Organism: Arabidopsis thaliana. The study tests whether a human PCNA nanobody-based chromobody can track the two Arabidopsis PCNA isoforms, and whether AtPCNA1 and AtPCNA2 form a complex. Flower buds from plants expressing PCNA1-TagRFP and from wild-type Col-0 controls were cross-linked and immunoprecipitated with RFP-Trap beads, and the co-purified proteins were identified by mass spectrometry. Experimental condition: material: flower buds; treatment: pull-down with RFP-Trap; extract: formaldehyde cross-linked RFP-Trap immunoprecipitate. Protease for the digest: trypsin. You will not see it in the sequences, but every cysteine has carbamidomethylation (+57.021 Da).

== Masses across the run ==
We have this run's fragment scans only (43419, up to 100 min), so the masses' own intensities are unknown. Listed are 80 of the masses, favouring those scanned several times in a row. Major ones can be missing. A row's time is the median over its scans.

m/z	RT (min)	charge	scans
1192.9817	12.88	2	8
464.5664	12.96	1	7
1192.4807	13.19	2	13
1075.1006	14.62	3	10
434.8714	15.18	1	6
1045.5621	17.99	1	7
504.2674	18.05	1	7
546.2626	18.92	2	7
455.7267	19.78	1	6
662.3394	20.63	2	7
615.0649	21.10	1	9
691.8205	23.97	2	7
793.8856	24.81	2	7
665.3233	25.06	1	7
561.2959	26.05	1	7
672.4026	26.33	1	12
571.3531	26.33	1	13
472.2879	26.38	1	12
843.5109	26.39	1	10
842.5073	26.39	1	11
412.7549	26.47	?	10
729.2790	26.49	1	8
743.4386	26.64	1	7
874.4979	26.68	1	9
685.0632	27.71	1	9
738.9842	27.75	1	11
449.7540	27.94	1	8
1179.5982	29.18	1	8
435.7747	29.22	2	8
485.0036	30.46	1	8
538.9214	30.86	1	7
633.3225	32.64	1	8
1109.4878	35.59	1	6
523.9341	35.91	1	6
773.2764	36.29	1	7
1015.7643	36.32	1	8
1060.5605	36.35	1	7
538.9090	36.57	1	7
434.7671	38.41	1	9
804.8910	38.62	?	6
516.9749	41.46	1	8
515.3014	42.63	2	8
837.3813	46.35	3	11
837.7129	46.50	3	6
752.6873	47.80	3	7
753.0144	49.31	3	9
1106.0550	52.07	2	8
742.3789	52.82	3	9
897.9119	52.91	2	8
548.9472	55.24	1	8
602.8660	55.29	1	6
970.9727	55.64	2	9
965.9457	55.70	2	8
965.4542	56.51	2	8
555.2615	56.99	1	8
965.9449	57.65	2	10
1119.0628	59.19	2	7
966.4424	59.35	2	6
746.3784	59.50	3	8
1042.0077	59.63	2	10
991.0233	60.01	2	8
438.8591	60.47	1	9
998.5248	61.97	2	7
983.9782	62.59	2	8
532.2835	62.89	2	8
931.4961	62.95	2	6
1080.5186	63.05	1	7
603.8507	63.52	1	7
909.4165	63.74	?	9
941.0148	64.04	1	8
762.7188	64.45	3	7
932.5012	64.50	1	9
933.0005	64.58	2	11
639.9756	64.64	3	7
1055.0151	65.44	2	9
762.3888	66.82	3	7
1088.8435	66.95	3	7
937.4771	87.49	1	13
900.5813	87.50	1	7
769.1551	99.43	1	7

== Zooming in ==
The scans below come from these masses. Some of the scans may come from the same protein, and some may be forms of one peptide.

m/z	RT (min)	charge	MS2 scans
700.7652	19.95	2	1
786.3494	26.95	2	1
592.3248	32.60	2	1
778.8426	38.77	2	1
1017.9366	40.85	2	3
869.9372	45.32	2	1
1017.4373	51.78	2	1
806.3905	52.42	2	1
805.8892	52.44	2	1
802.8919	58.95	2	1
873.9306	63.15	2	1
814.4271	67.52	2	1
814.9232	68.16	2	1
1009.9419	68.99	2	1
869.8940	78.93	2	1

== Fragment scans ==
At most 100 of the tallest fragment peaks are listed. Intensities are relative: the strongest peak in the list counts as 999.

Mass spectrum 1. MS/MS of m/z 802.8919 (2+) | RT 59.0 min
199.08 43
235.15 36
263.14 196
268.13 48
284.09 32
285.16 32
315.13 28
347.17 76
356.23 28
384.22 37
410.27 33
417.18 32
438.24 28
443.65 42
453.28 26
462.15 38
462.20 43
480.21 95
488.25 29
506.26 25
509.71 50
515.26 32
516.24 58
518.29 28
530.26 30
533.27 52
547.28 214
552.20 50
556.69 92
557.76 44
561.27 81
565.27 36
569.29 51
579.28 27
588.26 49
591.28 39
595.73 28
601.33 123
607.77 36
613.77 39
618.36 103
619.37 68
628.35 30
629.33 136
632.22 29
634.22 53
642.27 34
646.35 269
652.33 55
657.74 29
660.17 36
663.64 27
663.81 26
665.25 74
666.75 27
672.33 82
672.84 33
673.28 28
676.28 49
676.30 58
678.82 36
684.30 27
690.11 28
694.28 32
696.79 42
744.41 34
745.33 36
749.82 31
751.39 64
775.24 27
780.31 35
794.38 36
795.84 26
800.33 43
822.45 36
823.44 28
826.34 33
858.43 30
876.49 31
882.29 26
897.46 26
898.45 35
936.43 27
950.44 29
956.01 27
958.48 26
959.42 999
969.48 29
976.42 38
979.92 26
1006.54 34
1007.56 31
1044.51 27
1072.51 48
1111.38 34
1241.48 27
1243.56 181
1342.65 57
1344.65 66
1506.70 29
Assignments: 347.17 = y(3) +N[+0.9840]GR | 462.20 = y(4) +D | 561.27 = y(5) +V | 676.28 = y(6) +D | 959.42 = y(8) +PW | 480.21 = y(8)++ | 1072.51 = y(9) +L | 1243.56 = y(11) +GN | 1342.65 = y(12) +V | 263.14 = b(2) +VY | 533.27 = b(5) +VGN | 646.35 = b(6) +L | 1044.51 = b(9) +PWD | 613.77 = y(11)-NH3++ | 515.26 = b(5)-H2O | 516.24 = b(5)-NH3 | 628.35 = b(6)-H2O | 629.33 = b(6)-NH3 | 235.15 = a(2) | 618.36 = a(6) | 794.38 = precursor-NH3++ | 285.16 = int. GNL
Leading candidate: VYVGNLPWDVDN[+0.9840]GR
Est. probability: 90%
Next best: none

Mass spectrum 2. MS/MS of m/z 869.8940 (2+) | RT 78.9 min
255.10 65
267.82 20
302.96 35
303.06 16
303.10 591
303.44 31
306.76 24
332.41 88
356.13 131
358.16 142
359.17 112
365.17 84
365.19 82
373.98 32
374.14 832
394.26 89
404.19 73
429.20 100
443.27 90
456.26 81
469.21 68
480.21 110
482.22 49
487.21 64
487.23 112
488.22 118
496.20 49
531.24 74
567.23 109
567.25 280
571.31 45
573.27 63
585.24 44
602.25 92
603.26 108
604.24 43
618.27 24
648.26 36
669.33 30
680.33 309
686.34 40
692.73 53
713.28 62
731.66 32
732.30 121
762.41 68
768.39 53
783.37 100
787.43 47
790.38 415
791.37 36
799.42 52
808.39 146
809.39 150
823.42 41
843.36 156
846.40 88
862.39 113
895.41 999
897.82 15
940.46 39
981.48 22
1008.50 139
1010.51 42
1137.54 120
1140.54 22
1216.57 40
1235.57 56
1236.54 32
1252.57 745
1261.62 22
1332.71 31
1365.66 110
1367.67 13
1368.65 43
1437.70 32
Assignments: 365.19 = y(3) +SMK | 480.21 = y(4) +D | 567.23 = y(5) +S | 680.33 = y(6) +L | 808.39 = y(7) +Q | 895.41 = y(8) +S | 1008.50 = y(9) +L | 1137.54 = y(10) +E | 1252.57 = y(11) +D | 1365.66 = y(12) +I | 783.37 = y(14)++ +EA | 303.10 = b(2) +[+42.0106]-ME | 374.14 = b(3) +A | 487.21 = b(4) +I | 602.25 = b(5) +D | 790.38 = y(7)-H2O | 791.37 = y(7)-NH3 | 618.27 = y(11)-NH3++ | 356.13 = b(3)-H2O | 469.21 = b(4)-H2O | 713.28 = b(6)-H2O | 358.16 = int. IDE | 429.20 = int. EAID | 809.39 = y(7) isotope
Leading candidate: [+42.0106]-MEAIDELSQLSDSMK
Est. probability: 99%
Next best: none

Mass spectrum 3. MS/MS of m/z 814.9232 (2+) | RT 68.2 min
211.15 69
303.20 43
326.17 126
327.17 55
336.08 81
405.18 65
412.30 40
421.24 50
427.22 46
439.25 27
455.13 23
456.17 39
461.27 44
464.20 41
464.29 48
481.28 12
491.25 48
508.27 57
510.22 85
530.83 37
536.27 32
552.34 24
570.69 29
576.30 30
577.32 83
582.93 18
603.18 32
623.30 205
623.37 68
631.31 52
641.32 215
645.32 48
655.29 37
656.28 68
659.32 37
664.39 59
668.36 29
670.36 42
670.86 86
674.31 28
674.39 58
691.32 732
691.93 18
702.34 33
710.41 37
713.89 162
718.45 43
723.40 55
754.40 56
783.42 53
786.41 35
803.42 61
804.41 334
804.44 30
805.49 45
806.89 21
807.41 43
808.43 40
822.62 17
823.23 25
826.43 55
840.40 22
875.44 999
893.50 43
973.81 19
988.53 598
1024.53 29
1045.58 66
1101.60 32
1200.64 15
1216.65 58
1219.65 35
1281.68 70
Assignments: 303.20 = y(3) +GVK | 461.27 = y(5) +TG | 576.30 = y(6) +D | 691.32 = y(7) +N[+0.9840] | 804.41 = y(8) +I | 875.44 = y(9) +A | 988.53 = y(10) +I | 1101.60 = y(11) +I | 1216.65 = y(12) +D | 713.89 = y(14)++ +PL | 641.32 = b(6) | 754.40 = b(7) +I | 786.41 = y(8)-H2O | 510.22 = b(5)-H2O | 623.30 = b(6)-H2O | 211.15 = int. PL | 439.25 = int. PLDI | 552.34 = int. PLDII
Leading candidate: DSPLDIIAIN[+0.9840]DTGGVK
Est. probability: 99%
Next best: none

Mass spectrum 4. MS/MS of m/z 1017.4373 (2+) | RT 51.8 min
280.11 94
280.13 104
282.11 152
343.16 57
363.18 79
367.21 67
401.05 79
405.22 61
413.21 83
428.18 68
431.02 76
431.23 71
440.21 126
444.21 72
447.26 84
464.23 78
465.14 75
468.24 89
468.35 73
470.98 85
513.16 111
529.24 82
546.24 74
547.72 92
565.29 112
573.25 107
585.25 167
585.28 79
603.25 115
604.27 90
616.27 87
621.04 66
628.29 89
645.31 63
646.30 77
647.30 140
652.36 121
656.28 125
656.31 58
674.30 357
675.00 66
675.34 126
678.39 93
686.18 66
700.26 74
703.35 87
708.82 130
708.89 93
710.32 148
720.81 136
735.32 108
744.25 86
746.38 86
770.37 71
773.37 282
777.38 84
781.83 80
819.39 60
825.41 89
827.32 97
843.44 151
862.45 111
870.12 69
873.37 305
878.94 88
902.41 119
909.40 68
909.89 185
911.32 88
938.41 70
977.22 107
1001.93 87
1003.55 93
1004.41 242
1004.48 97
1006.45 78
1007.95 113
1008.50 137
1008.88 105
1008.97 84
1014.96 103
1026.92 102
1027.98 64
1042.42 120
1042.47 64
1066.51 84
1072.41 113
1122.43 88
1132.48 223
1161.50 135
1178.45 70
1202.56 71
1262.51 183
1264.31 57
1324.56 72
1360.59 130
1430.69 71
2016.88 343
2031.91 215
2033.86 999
Assignments: 710.32 = y(6) | 873.37 = y(7) +Y | 1004.41 = y(8) +M | 1132.48 = y(9) +Q | 1360.59 = y(11) +VE | 909.40 = y(16)++ | 546.24 = b(5) | 603.25 = b(6) +G | 674.30 = b(7) +A | 773.37 = b(8) +V | 902.41 = b(9) +E | 1161.50 = b(11) +QM | 1324.56 = b(12) +Y | 413.21 = b(4)-H2O | 585.25 = b(6)-H2O | 656.28 = b(7)-H2O | 646.30 = a(7) | 2033.86 = precursor
Leading candidate: DTTLN[+0.9840]GAVEQMYTEM[+15.9949]ASR
Est. probability: 98%
Next best: none

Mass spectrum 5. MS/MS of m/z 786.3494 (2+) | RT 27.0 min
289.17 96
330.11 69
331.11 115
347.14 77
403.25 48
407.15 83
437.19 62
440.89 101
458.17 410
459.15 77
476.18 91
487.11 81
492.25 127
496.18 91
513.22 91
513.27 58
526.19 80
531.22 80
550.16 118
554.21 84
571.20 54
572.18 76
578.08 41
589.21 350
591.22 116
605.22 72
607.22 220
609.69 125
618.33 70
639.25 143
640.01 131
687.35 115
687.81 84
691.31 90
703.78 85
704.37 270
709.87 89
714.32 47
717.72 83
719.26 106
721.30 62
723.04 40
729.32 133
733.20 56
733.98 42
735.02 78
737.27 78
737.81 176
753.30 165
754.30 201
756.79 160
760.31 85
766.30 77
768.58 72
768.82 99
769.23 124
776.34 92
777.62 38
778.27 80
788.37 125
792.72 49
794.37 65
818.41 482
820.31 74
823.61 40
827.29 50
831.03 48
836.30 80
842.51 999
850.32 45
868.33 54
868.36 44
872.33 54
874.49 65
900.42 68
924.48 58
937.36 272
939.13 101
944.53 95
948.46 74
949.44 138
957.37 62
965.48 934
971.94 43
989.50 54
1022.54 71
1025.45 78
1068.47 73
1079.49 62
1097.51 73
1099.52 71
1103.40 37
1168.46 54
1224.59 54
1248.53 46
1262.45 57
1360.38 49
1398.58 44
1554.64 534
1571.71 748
Assignments: 704.37 = y(7) | 818.41 = y(8) +N | 965.48 = y(9) +F | 1224.59 = y(11) +QM | 476.18 = b(4) | 607.22 = b(5) +M | 754.30 = b(6) +F | 868.33 = b(7) +N | 513.27 = y(5)-NH3 | 948.46 = y(9)-NH3 | 1079.49 = y(10)-NH3 | 330.11 = b(3)-H2O | 458.17 = b(4)-H2O | 459.15 = b(4)-NH3 | 589.21 = b(5)-H2O | 737.27 = b(6)-NH3 | 850.32 = b(7)-H2O | 937.36 = b(8)-H2O | 347.14 = int. AM[+15.9949]Q | 554.21 = int. M[+15.9949]QMF
Leading candidate: EAM[+15.9949]QMFNSSQIGGR
Est. probability: 90%
Next best: none

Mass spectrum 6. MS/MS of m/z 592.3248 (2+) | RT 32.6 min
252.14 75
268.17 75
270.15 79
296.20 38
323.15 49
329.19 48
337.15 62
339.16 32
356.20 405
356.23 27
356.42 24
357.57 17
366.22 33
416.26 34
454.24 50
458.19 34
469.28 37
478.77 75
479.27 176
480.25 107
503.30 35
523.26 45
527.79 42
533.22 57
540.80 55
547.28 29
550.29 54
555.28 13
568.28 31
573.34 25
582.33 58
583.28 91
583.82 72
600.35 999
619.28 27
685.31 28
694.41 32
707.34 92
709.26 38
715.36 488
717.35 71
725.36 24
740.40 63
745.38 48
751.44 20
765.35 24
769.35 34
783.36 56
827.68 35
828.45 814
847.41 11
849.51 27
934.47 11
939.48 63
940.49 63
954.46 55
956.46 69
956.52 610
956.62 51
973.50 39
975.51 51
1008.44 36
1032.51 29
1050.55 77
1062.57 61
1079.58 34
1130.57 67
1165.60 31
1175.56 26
Assignments: 715.36 = y(6) | 828.45 = y(7) +I | 956.52 = y(8) +Q | 478.77 = y(8)++ | 356.20 = b(3) +QVQ | 469.28 = b(4) +I | 940.49 = b(8) | 939.48 = y(8)-NH3 | 339.16 = b(3)-NH3 | 583.82 = precursor-NH3++
Leading candidate: QVQIQTNQPK
Est. probability: 90%
Next best: none

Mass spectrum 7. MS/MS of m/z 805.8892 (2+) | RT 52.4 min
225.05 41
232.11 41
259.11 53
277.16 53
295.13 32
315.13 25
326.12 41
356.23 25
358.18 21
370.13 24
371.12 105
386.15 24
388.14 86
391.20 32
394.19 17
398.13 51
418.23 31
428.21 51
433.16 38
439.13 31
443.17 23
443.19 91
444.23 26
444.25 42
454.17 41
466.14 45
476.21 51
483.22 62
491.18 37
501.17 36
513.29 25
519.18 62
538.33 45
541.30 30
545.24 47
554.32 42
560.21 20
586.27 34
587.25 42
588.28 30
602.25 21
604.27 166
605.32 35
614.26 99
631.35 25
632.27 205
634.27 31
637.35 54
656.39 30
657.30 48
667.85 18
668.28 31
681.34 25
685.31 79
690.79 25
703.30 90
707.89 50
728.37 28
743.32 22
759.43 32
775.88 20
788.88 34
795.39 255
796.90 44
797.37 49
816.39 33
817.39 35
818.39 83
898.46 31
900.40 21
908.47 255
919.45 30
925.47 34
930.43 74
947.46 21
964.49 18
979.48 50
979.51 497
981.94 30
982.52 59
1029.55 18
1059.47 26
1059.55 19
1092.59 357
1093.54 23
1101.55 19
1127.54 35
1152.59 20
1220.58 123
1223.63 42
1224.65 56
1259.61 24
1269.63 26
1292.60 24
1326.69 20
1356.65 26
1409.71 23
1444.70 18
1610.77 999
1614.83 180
Assignments: 681.34 = y(5) | 795.39 = y(6) +N | 908.47 = y(7) +I | 979.51 = y(8) +A | 1092.59 = y(9) +L | 1223.63 = y(10) +M | 388.14 = b(4) | 519.18 = b(5) +M | 632.27 = b(6) +L | 703.30 = b(7) +A | 816.39 = b(8) +I | 930.43 = b(9) +N | 1059.47 = b(10) +E | 667.85 = y(11)-NH3++ | 370.13 = b(4)-H2O | 371.12 = b(4)-NH3 | 501.17 = b(5)-H2O | 614.26 = b(6)-H2O | 685.31 = b(7)-H2O | 604.27 = a(6) | 796.90 = precursor-H2O++ | 797.37 = precursor-NH3++ | 1610.77 = precursor | 428.21 = int. AINE | 817.39 = b(8) isotope | 1224.65 = y(10) isotope
Leading candidate: SN[+0.9840]GQMLAINEIYEK
Est. probability: 65%
Next best: SNGQ[+0.9840]MLAINEIYEK 35%
The fragments leave the site open.

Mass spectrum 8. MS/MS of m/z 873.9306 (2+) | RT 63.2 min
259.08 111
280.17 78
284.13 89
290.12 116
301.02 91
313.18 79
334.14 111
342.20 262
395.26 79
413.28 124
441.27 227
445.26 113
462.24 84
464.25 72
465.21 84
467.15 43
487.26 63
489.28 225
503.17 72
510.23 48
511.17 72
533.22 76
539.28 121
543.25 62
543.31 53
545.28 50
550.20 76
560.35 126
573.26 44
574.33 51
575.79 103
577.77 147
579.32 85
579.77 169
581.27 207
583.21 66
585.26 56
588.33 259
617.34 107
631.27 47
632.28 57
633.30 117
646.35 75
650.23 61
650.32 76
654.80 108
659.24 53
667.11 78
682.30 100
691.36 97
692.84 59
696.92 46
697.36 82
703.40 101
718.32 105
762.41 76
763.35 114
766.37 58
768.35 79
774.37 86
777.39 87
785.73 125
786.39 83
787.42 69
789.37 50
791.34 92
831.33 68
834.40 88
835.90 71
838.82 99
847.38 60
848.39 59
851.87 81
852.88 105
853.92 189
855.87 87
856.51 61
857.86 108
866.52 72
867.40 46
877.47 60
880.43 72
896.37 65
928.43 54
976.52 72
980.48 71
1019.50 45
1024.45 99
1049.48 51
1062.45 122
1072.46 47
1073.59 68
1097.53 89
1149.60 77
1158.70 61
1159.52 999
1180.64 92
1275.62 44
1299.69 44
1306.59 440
Assignments: 787.42 = y(7) | 1062.45 = y(9) +DC | 1159.52 = y(10) +P | 1306.59 = y(11) +F | 342.20 = b(3) +LVE | 441.27 = b(4) +V | 588.33 = b(5) +F | 413.28 = a(4)
Leading candidate: LVEVFPDCEVVMGPR
Est. probability: 90%
Next best: none

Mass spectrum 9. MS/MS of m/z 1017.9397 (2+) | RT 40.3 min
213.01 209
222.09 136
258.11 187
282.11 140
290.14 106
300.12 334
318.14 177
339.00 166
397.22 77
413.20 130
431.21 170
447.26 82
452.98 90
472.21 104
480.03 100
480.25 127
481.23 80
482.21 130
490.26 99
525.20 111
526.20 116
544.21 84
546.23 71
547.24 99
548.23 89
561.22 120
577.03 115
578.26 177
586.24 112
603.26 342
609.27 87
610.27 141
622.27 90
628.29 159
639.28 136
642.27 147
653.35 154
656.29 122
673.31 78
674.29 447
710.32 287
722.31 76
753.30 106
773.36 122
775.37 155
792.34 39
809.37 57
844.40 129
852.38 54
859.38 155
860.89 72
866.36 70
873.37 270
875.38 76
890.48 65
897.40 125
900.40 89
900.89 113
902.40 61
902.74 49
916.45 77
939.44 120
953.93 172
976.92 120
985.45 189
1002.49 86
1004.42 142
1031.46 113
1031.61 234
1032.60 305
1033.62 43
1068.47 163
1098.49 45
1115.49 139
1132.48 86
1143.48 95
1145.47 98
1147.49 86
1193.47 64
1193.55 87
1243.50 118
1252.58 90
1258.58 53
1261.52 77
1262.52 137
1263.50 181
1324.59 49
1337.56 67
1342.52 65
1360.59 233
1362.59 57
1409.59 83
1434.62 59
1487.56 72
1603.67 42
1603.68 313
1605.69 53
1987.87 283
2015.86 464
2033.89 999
Assignments: 609.27 = y(5) | 710.32 = y(6) +T | 873.37 = y(7) +Y | 1004.42 = y(8) +M | 1132.48 = y(9) +Q | 1261.52 = y(10) +E | 1360.59 = y(11) +V | 1603.67 = y(14) +N[+0.9840]GA | 318.14 = b(3) +DTT | 431.21 = b(4) +L | 546.23 = b(5) +N[+0.9840] | 603.26 = b(6) +G | 674.29 = b(7) +A | 773.36 = b(8) +V | 902.40 = b(9) +E | 1324.59 = b(12) +QMY | 1068.47 = y(9)-CH4SO | 1243.50 = y(10)-H2O | 900.40 = y(16)-H2O++ | 900.89 = y(16)-NH3++ | 300.12 = b(3)-H2O | 413.20 = b(4)-H2O | 586.24 = b(6)-NH3 | 656.29 = b(7)-H2O | 1143.48 = b(11)-H2O | 985.45 = precursor-CH4SO++ | 2033.89 = precursor | 525.20 = int. MYTE | 526.20 = int. MYTE isotope | 610.27 = y(5) isotope | 1262.52 = y(10) isotope
Leading candidate: DTTLN[+0.9840]GAVEQMYTEM[+15.9949]ASR selected as M+1
Est. probability: 90%
Next best: none

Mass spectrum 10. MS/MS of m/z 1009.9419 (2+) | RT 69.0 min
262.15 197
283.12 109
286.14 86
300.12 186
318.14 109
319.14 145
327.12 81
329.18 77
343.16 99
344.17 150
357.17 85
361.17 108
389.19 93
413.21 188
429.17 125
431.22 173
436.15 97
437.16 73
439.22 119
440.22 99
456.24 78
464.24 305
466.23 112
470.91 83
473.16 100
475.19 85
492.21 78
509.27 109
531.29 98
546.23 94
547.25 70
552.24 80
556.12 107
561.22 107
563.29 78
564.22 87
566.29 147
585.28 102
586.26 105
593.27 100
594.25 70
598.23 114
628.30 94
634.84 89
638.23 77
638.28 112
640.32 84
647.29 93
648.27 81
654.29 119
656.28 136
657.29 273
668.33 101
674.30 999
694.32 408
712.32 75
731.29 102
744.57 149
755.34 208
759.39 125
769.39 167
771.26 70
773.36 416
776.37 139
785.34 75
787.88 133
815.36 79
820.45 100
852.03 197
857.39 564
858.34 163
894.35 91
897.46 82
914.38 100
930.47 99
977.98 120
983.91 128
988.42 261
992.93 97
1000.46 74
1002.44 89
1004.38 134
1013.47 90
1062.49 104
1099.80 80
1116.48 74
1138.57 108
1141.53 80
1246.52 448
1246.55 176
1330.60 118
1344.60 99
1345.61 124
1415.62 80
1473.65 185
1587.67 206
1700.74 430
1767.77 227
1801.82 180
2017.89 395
Assignments: 262.15 = y(2) +SR | 593.27 = y(5) +EMA | 694.32 = y(6) +T | 857.39 = y(7) +Y | 988.42 = y(8) +M | 1116.48 = y(9) +Q | 1344.60 = y(11) +VE | 1415.62 = y(12) +A | 1587.67 = y(14) +N[+0.9840]G | 1700.74 = y(15) +L | 1801.82 = y(16) +T | 318.14 = b(3) +DTT | 431.22 = b(4) +L | 546.23 = b(5) +N[+0.9840] | 674.30 = b(7) +GA | 773.36 = b(8) +V | 785.34 = y(14)-H2O++ | 300.12 = b(3)-H2O | 413.21 = b(4)-H2O | 656.28 = b(7)-H2O | 755.34 = b(8)-H2O | 1000.46 = precursor-H2O++ | 2017.89 = precursor | 286.14 = int. LN[+0.9840]G | 343.16 = int. N[+0.9840]GAV | 657.29 = b(7)-H2O isotope | 1345.61 = y(11) isotope
Leading candidate: DTTLN[+0.9840]GAVEQMYTEMASR selected as M+1
Est. probability: 90%
Next best: none

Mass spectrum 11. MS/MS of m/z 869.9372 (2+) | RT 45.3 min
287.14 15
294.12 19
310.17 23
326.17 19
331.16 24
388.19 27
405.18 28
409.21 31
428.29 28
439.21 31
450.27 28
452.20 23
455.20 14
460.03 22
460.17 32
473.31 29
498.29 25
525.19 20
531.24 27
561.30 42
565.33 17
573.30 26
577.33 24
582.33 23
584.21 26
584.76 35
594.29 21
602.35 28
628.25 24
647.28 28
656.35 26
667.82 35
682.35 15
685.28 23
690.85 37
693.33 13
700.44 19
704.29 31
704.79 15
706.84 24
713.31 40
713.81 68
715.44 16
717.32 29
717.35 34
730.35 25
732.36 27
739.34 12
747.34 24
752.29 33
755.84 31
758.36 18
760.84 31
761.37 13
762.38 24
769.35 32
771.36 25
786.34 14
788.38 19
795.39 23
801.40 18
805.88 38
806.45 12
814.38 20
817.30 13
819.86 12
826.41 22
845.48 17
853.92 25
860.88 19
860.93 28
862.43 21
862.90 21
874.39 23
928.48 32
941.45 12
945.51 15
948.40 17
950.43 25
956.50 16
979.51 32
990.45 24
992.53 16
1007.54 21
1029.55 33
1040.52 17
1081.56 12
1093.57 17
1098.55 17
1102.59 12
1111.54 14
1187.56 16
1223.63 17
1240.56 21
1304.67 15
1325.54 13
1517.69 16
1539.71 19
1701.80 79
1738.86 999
Assignments: 439.21 = y(3) +YEK | 795.39 = y(6) +NEI | 979.51 = y(8) +AI | 1223.63 = y(10) +ML | 762.38 = y(13)++ +N[+0.9840]GQ | 805.88 = y(14)++ +S | 331.16 = b(3) +KSN[+0.9840] | 647.28 = b(6) +GQM | 1187.56 = b(11) | 594.29 = b(11)++ | 732.36 = b(13)++ +IY | 814.38 = b(8)-NH3 | 1040.52 = b(10)-H2O | 788.38 = b(14)-NH3++ | 860.93 = precursor-H2O++ | 1738.86 = precursor
Leading candidate: KSN[+0.9840]GQMLAINEIYEK
Est. probability: 65%
Next best: none

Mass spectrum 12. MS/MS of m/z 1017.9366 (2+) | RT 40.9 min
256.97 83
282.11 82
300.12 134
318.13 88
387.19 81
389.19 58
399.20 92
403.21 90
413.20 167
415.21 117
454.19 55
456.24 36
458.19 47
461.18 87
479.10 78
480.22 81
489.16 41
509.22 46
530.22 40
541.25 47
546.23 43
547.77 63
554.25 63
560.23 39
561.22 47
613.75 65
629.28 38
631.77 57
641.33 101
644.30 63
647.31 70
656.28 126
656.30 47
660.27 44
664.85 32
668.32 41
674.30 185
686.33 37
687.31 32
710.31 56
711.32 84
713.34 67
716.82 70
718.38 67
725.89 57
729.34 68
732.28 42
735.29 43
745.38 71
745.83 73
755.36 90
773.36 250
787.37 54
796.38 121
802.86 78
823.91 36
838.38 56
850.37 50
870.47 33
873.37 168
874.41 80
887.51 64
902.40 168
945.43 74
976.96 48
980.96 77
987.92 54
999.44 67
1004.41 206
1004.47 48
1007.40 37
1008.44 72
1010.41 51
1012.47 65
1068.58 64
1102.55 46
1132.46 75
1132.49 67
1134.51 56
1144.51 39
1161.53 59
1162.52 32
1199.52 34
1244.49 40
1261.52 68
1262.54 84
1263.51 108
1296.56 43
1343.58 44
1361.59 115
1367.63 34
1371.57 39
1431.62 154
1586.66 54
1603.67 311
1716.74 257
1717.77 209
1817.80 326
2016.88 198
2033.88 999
Assignments: 480.22 = y(4) | 710.31 = y(6) +TE | 873.37 = y(7) +Y | 1004.41 = y(8) +M | 1132.49 = y(9) +Q | 1261.52 = y(10) +E | 1431.62 = y(12) +AV | 1603.67 = y(14) +N[+0.9840]G | 1716.74 = y(15) +L | 1817.80 = y(16) +T | 318.13 = b(3) +DTT | 546.23 = b(5) +LN[+0.9840] | 674.30 = b(7) +GA | 773.36 = b(8) +V | 902.40 = b(9) +E | 1161.53 = b(11) +QM | 1244.49 = y(10)-NH3 | 1343.58 = y(11)-NH3 | 1586.66 = y(14)-NH3 | 850.37 = y(15)-NH3++ | 300.12 = b(3)-H2O | 413.20 = b(4)-H2O | 656.28 = b(7)-H2O | 755.36 = b(8)-H2O | 1012.47 = b(10)-H2O | 874.41 = a(9) | 1008.44 = precursor-H2O++ | 2033.88 = precursor | 387.19 = int. TLN[+0.9840]G | 711.32 = y(6) isotope
Leading candidate: DTTLN[+0.9840]GAVEQMYTEM[+15.9949]ASR selected as M+1
Est. probability: 90%
Next best: none

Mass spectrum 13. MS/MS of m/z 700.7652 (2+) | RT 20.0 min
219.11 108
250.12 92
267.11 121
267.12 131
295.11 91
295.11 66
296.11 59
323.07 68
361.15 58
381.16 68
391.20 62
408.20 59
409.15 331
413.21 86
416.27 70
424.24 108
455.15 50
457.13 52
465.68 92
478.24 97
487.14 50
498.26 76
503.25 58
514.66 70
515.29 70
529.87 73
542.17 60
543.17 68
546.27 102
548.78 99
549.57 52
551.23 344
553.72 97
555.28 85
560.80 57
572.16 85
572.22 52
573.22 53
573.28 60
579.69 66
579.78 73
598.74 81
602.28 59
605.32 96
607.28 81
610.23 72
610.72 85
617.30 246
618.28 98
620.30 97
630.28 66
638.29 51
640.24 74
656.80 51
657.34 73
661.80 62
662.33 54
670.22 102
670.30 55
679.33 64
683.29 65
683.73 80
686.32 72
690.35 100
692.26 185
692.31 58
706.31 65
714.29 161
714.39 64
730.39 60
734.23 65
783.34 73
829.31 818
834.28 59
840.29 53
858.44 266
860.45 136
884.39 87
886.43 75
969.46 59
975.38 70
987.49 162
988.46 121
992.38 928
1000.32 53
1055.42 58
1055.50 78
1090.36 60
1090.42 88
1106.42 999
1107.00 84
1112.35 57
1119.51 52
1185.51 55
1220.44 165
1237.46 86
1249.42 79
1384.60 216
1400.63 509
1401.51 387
Assignments: 391.20 = y(3) +TDR | 551.23 = y(4) +C | 714.29 = y(5) +Y | 829.31 = y(6) +D | 992.38 = y(7) +Y | 1106.42 = y(8) +N | 553.72 = y(8)++ | 1237.46 = y(9) +M | 295.11 = b(2) +YM | 409.15 = b(3) +N | 572.22 = b(4) +Y | 1220.44 = y(9)-NH3 | 610.23 = y(9)-H2O++ | 610.72 = y(9)-NH3++ | 670.22 = b(5)-NH3 | 267.11 = a(2) | 381.16 = a(3) | 692.26 = precursor-NH3++
Leading candidate: YMNYDYCTDR
Est. probability: 99%
Next best: none

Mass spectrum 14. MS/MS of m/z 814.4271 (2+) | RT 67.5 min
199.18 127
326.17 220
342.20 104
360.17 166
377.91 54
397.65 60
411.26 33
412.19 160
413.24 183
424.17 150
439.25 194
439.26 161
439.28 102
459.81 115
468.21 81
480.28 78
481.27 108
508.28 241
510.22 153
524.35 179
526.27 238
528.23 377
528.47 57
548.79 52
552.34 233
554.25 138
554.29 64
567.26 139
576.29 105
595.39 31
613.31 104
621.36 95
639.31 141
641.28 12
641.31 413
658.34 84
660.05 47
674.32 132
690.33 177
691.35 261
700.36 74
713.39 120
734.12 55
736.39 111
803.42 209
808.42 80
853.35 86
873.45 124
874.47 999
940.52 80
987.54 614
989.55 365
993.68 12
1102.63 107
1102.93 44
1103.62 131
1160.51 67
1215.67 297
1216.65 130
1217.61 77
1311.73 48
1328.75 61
Compared with scan 3, the neutral mass is about 0.99 Da lighter. Shared peaks include scan 3's b(6) and y(6). Moved by the same mass: scan 3's y(7) to 690.33, y(8) to 803.42, y(9) to 874.47, y(10) to 987.54, y(12) to 1215.67.
Assignments: 576.29 = y(6) | 690.33 = y(7) +N | 803.42 = y(8) +I | 874.47 = y(9) +A | 987.54 = y(10) +I | 1215.67 = y(12) +DI | 1328.75 = y(13) +L | 713.39 = y(14)++ +P | 528.23 = b(5) | 641.31 = b(6) +I | 1311.73 = y(13)-NH3 | 510.22 = b(5)-H2O | 736.39 = b(7)-H2O | 342.20 = int. LDI | 413.24 = int. DIIA | 552.34 = int. PLDII
Leading candidate: DSPLDIIAINDTGGVK
Est. probability: 99%
Next best: none

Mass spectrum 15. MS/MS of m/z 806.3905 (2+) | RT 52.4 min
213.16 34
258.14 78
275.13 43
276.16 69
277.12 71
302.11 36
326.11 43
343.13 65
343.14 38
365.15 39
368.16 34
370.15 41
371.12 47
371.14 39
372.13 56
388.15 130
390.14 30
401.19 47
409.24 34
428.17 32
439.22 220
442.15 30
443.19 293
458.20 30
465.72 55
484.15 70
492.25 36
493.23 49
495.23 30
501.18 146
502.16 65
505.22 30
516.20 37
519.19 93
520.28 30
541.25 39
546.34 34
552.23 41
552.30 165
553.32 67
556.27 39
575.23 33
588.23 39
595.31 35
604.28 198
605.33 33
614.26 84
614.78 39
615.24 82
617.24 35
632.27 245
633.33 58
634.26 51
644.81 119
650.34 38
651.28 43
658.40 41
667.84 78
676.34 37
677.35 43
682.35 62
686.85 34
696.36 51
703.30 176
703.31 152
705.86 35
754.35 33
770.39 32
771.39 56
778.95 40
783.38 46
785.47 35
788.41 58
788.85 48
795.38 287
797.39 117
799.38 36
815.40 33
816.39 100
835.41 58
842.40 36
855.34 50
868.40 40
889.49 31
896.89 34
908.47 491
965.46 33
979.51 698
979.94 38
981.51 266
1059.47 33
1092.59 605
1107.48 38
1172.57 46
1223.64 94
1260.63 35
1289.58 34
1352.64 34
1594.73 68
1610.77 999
Assignments: 276.16 = y(2) +EK | 439.22 = y(3) +Y | 552.30 = y(4) +I | 795.38 = y(6) +NE | 908.47 = y(7) +I | 979.51 = y(8) +A | 1092.59 = y(9) +L | 1223.64 = y(10) +M | 676.34 = y(11)++ +Q | 388.15 = b(4) | 519.19 = b(5) +M | 632.27 = b(6) +L | 703.31 = b(7) +A | 816.39 = b(8) +I | 1059.47 = b(10) +NE | 1172.57 = b(11) +I | 258.14 = y(2)-H2O | 667.84 = y(11)-NH3++ | 371.12 = b(4)-NH3 | 501.18 = b(5)-H2O | 502.16 = b(5)-NH3 | 614.26 = b(6)-H2O | 615.24 = b(6)-NH3 | 604.28 = a(6) | 797.39 = precursor-NH3++ | 1610.77 = precursor
Leading candidate: SN[+0.9840]GQMLAINEIYEK selected as M+1
Est. probability: 90%
Next best: none

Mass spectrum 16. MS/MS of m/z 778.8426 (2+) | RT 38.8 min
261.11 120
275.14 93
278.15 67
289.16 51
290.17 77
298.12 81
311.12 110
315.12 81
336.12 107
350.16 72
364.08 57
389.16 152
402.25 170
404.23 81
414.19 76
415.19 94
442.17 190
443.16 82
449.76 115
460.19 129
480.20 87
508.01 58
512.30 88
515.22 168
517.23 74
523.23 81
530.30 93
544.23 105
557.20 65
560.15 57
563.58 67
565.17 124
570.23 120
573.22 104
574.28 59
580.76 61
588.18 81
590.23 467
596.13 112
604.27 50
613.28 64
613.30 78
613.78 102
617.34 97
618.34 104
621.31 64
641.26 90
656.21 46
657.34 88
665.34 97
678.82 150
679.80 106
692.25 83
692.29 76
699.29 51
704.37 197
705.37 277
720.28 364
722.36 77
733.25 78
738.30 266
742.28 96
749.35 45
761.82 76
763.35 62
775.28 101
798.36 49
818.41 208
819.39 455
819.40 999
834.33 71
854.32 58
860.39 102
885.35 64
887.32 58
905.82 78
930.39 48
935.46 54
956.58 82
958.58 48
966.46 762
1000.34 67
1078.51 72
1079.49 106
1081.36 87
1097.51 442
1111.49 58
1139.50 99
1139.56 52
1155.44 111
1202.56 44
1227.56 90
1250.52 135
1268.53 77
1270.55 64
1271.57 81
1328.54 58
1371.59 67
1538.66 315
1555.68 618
Assignments: 289.16 = y(3) +GGR | 402.25 = y(4) +I | 530.30 = y(5) +Q | 617.34 = y(6) +S | 704.37 = y(7) +S | 819.40 = y(8) +N[+0.9840] | 966.46 = y(9) +F | 1097.51 = y(10) +M | 613.28 = y(11)++ +Q | 460.19 = b(4) | 738.30 = b(6) +MF | 1155.44 = b(10) | 1268.53 = b(11) +I | 1079.49 = y(10)-H2O | 442.17 = b(4)-H2O | 443.16 = b(4)-NH3 | 573.22 = b(5)-H2O | 720.28 = b(6)-H2O | 1250.52 = b(11)-H2O
Leading candidate: EAMQMFN[+0.9840]SSQIGGR
Est. probability: 99%
Next best: none

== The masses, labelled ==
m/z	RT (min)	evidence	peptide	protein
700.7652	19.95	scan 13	YMNYDYCTDR	XTH3
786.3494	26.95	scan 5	EAM[+15.9949]QMFNSSQIGGR	CP33
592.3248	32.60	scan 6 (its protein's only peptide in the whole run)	QVQIQTNQPK	DUF7081 domain-containing protein (A0A654FPJ8) (rests on one peptide)
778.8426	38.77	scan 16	EAMQMFN[+0.9840]SSQIGGR	CP33
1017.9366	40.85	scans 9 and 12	DTTLN[+0.9840]GAVEQMYTEM[+15.9949]ASR selected as M+1	RPL18AB (or a close relative)
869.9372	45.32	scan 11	KSN[+0.9840]GQMLAINEIYEK (uncertain)	RPL18AB, if the peptide is right
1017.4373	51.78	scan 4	DTTLN[+0.9840]GAVEQMYTEM[+15.9949]ASR	RPL18AB (or a close relative)
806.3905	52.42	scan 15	SN[+0.9840]GQMLAINEIYEK selected as M+1	RPL18AB
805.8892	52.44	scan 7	SN[+0.9840]GQMLAINEIYEK (site uncertain)	RPL18AB
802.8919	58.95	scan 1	VYVGNLPWDVDN[+0.9840]GR	CP31A
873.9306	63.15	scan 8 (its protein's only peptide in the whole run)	LVEVFPDCEVVMGPR	RH50 (rests on one peptide)
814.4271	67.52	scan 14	DSPLDIIAINDTGGVK	GAPA1
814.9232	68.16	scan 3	DSPLDIIAIN[+0.9840]DTGGVK	GAPA1
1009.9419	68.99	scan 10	DTTLN[+0.9840]GAVEQMYTEMASR selected as M+1	RPL18AB (or a close relative)
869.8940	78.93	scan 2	[+42.0106]-MEAIDELSQLSDSMK	DRP2A

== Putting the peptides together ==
- Scans 4, 7, 9, 10, 12 and 15: 2 peptides of Large ribosomal subunit protein eL20y (RPL18AB, P51418). These scans cover residues 56-69 and 98-115 of its 178 residues. 1 of the peptides could also come from a close relative. Scan 11 may belong here too.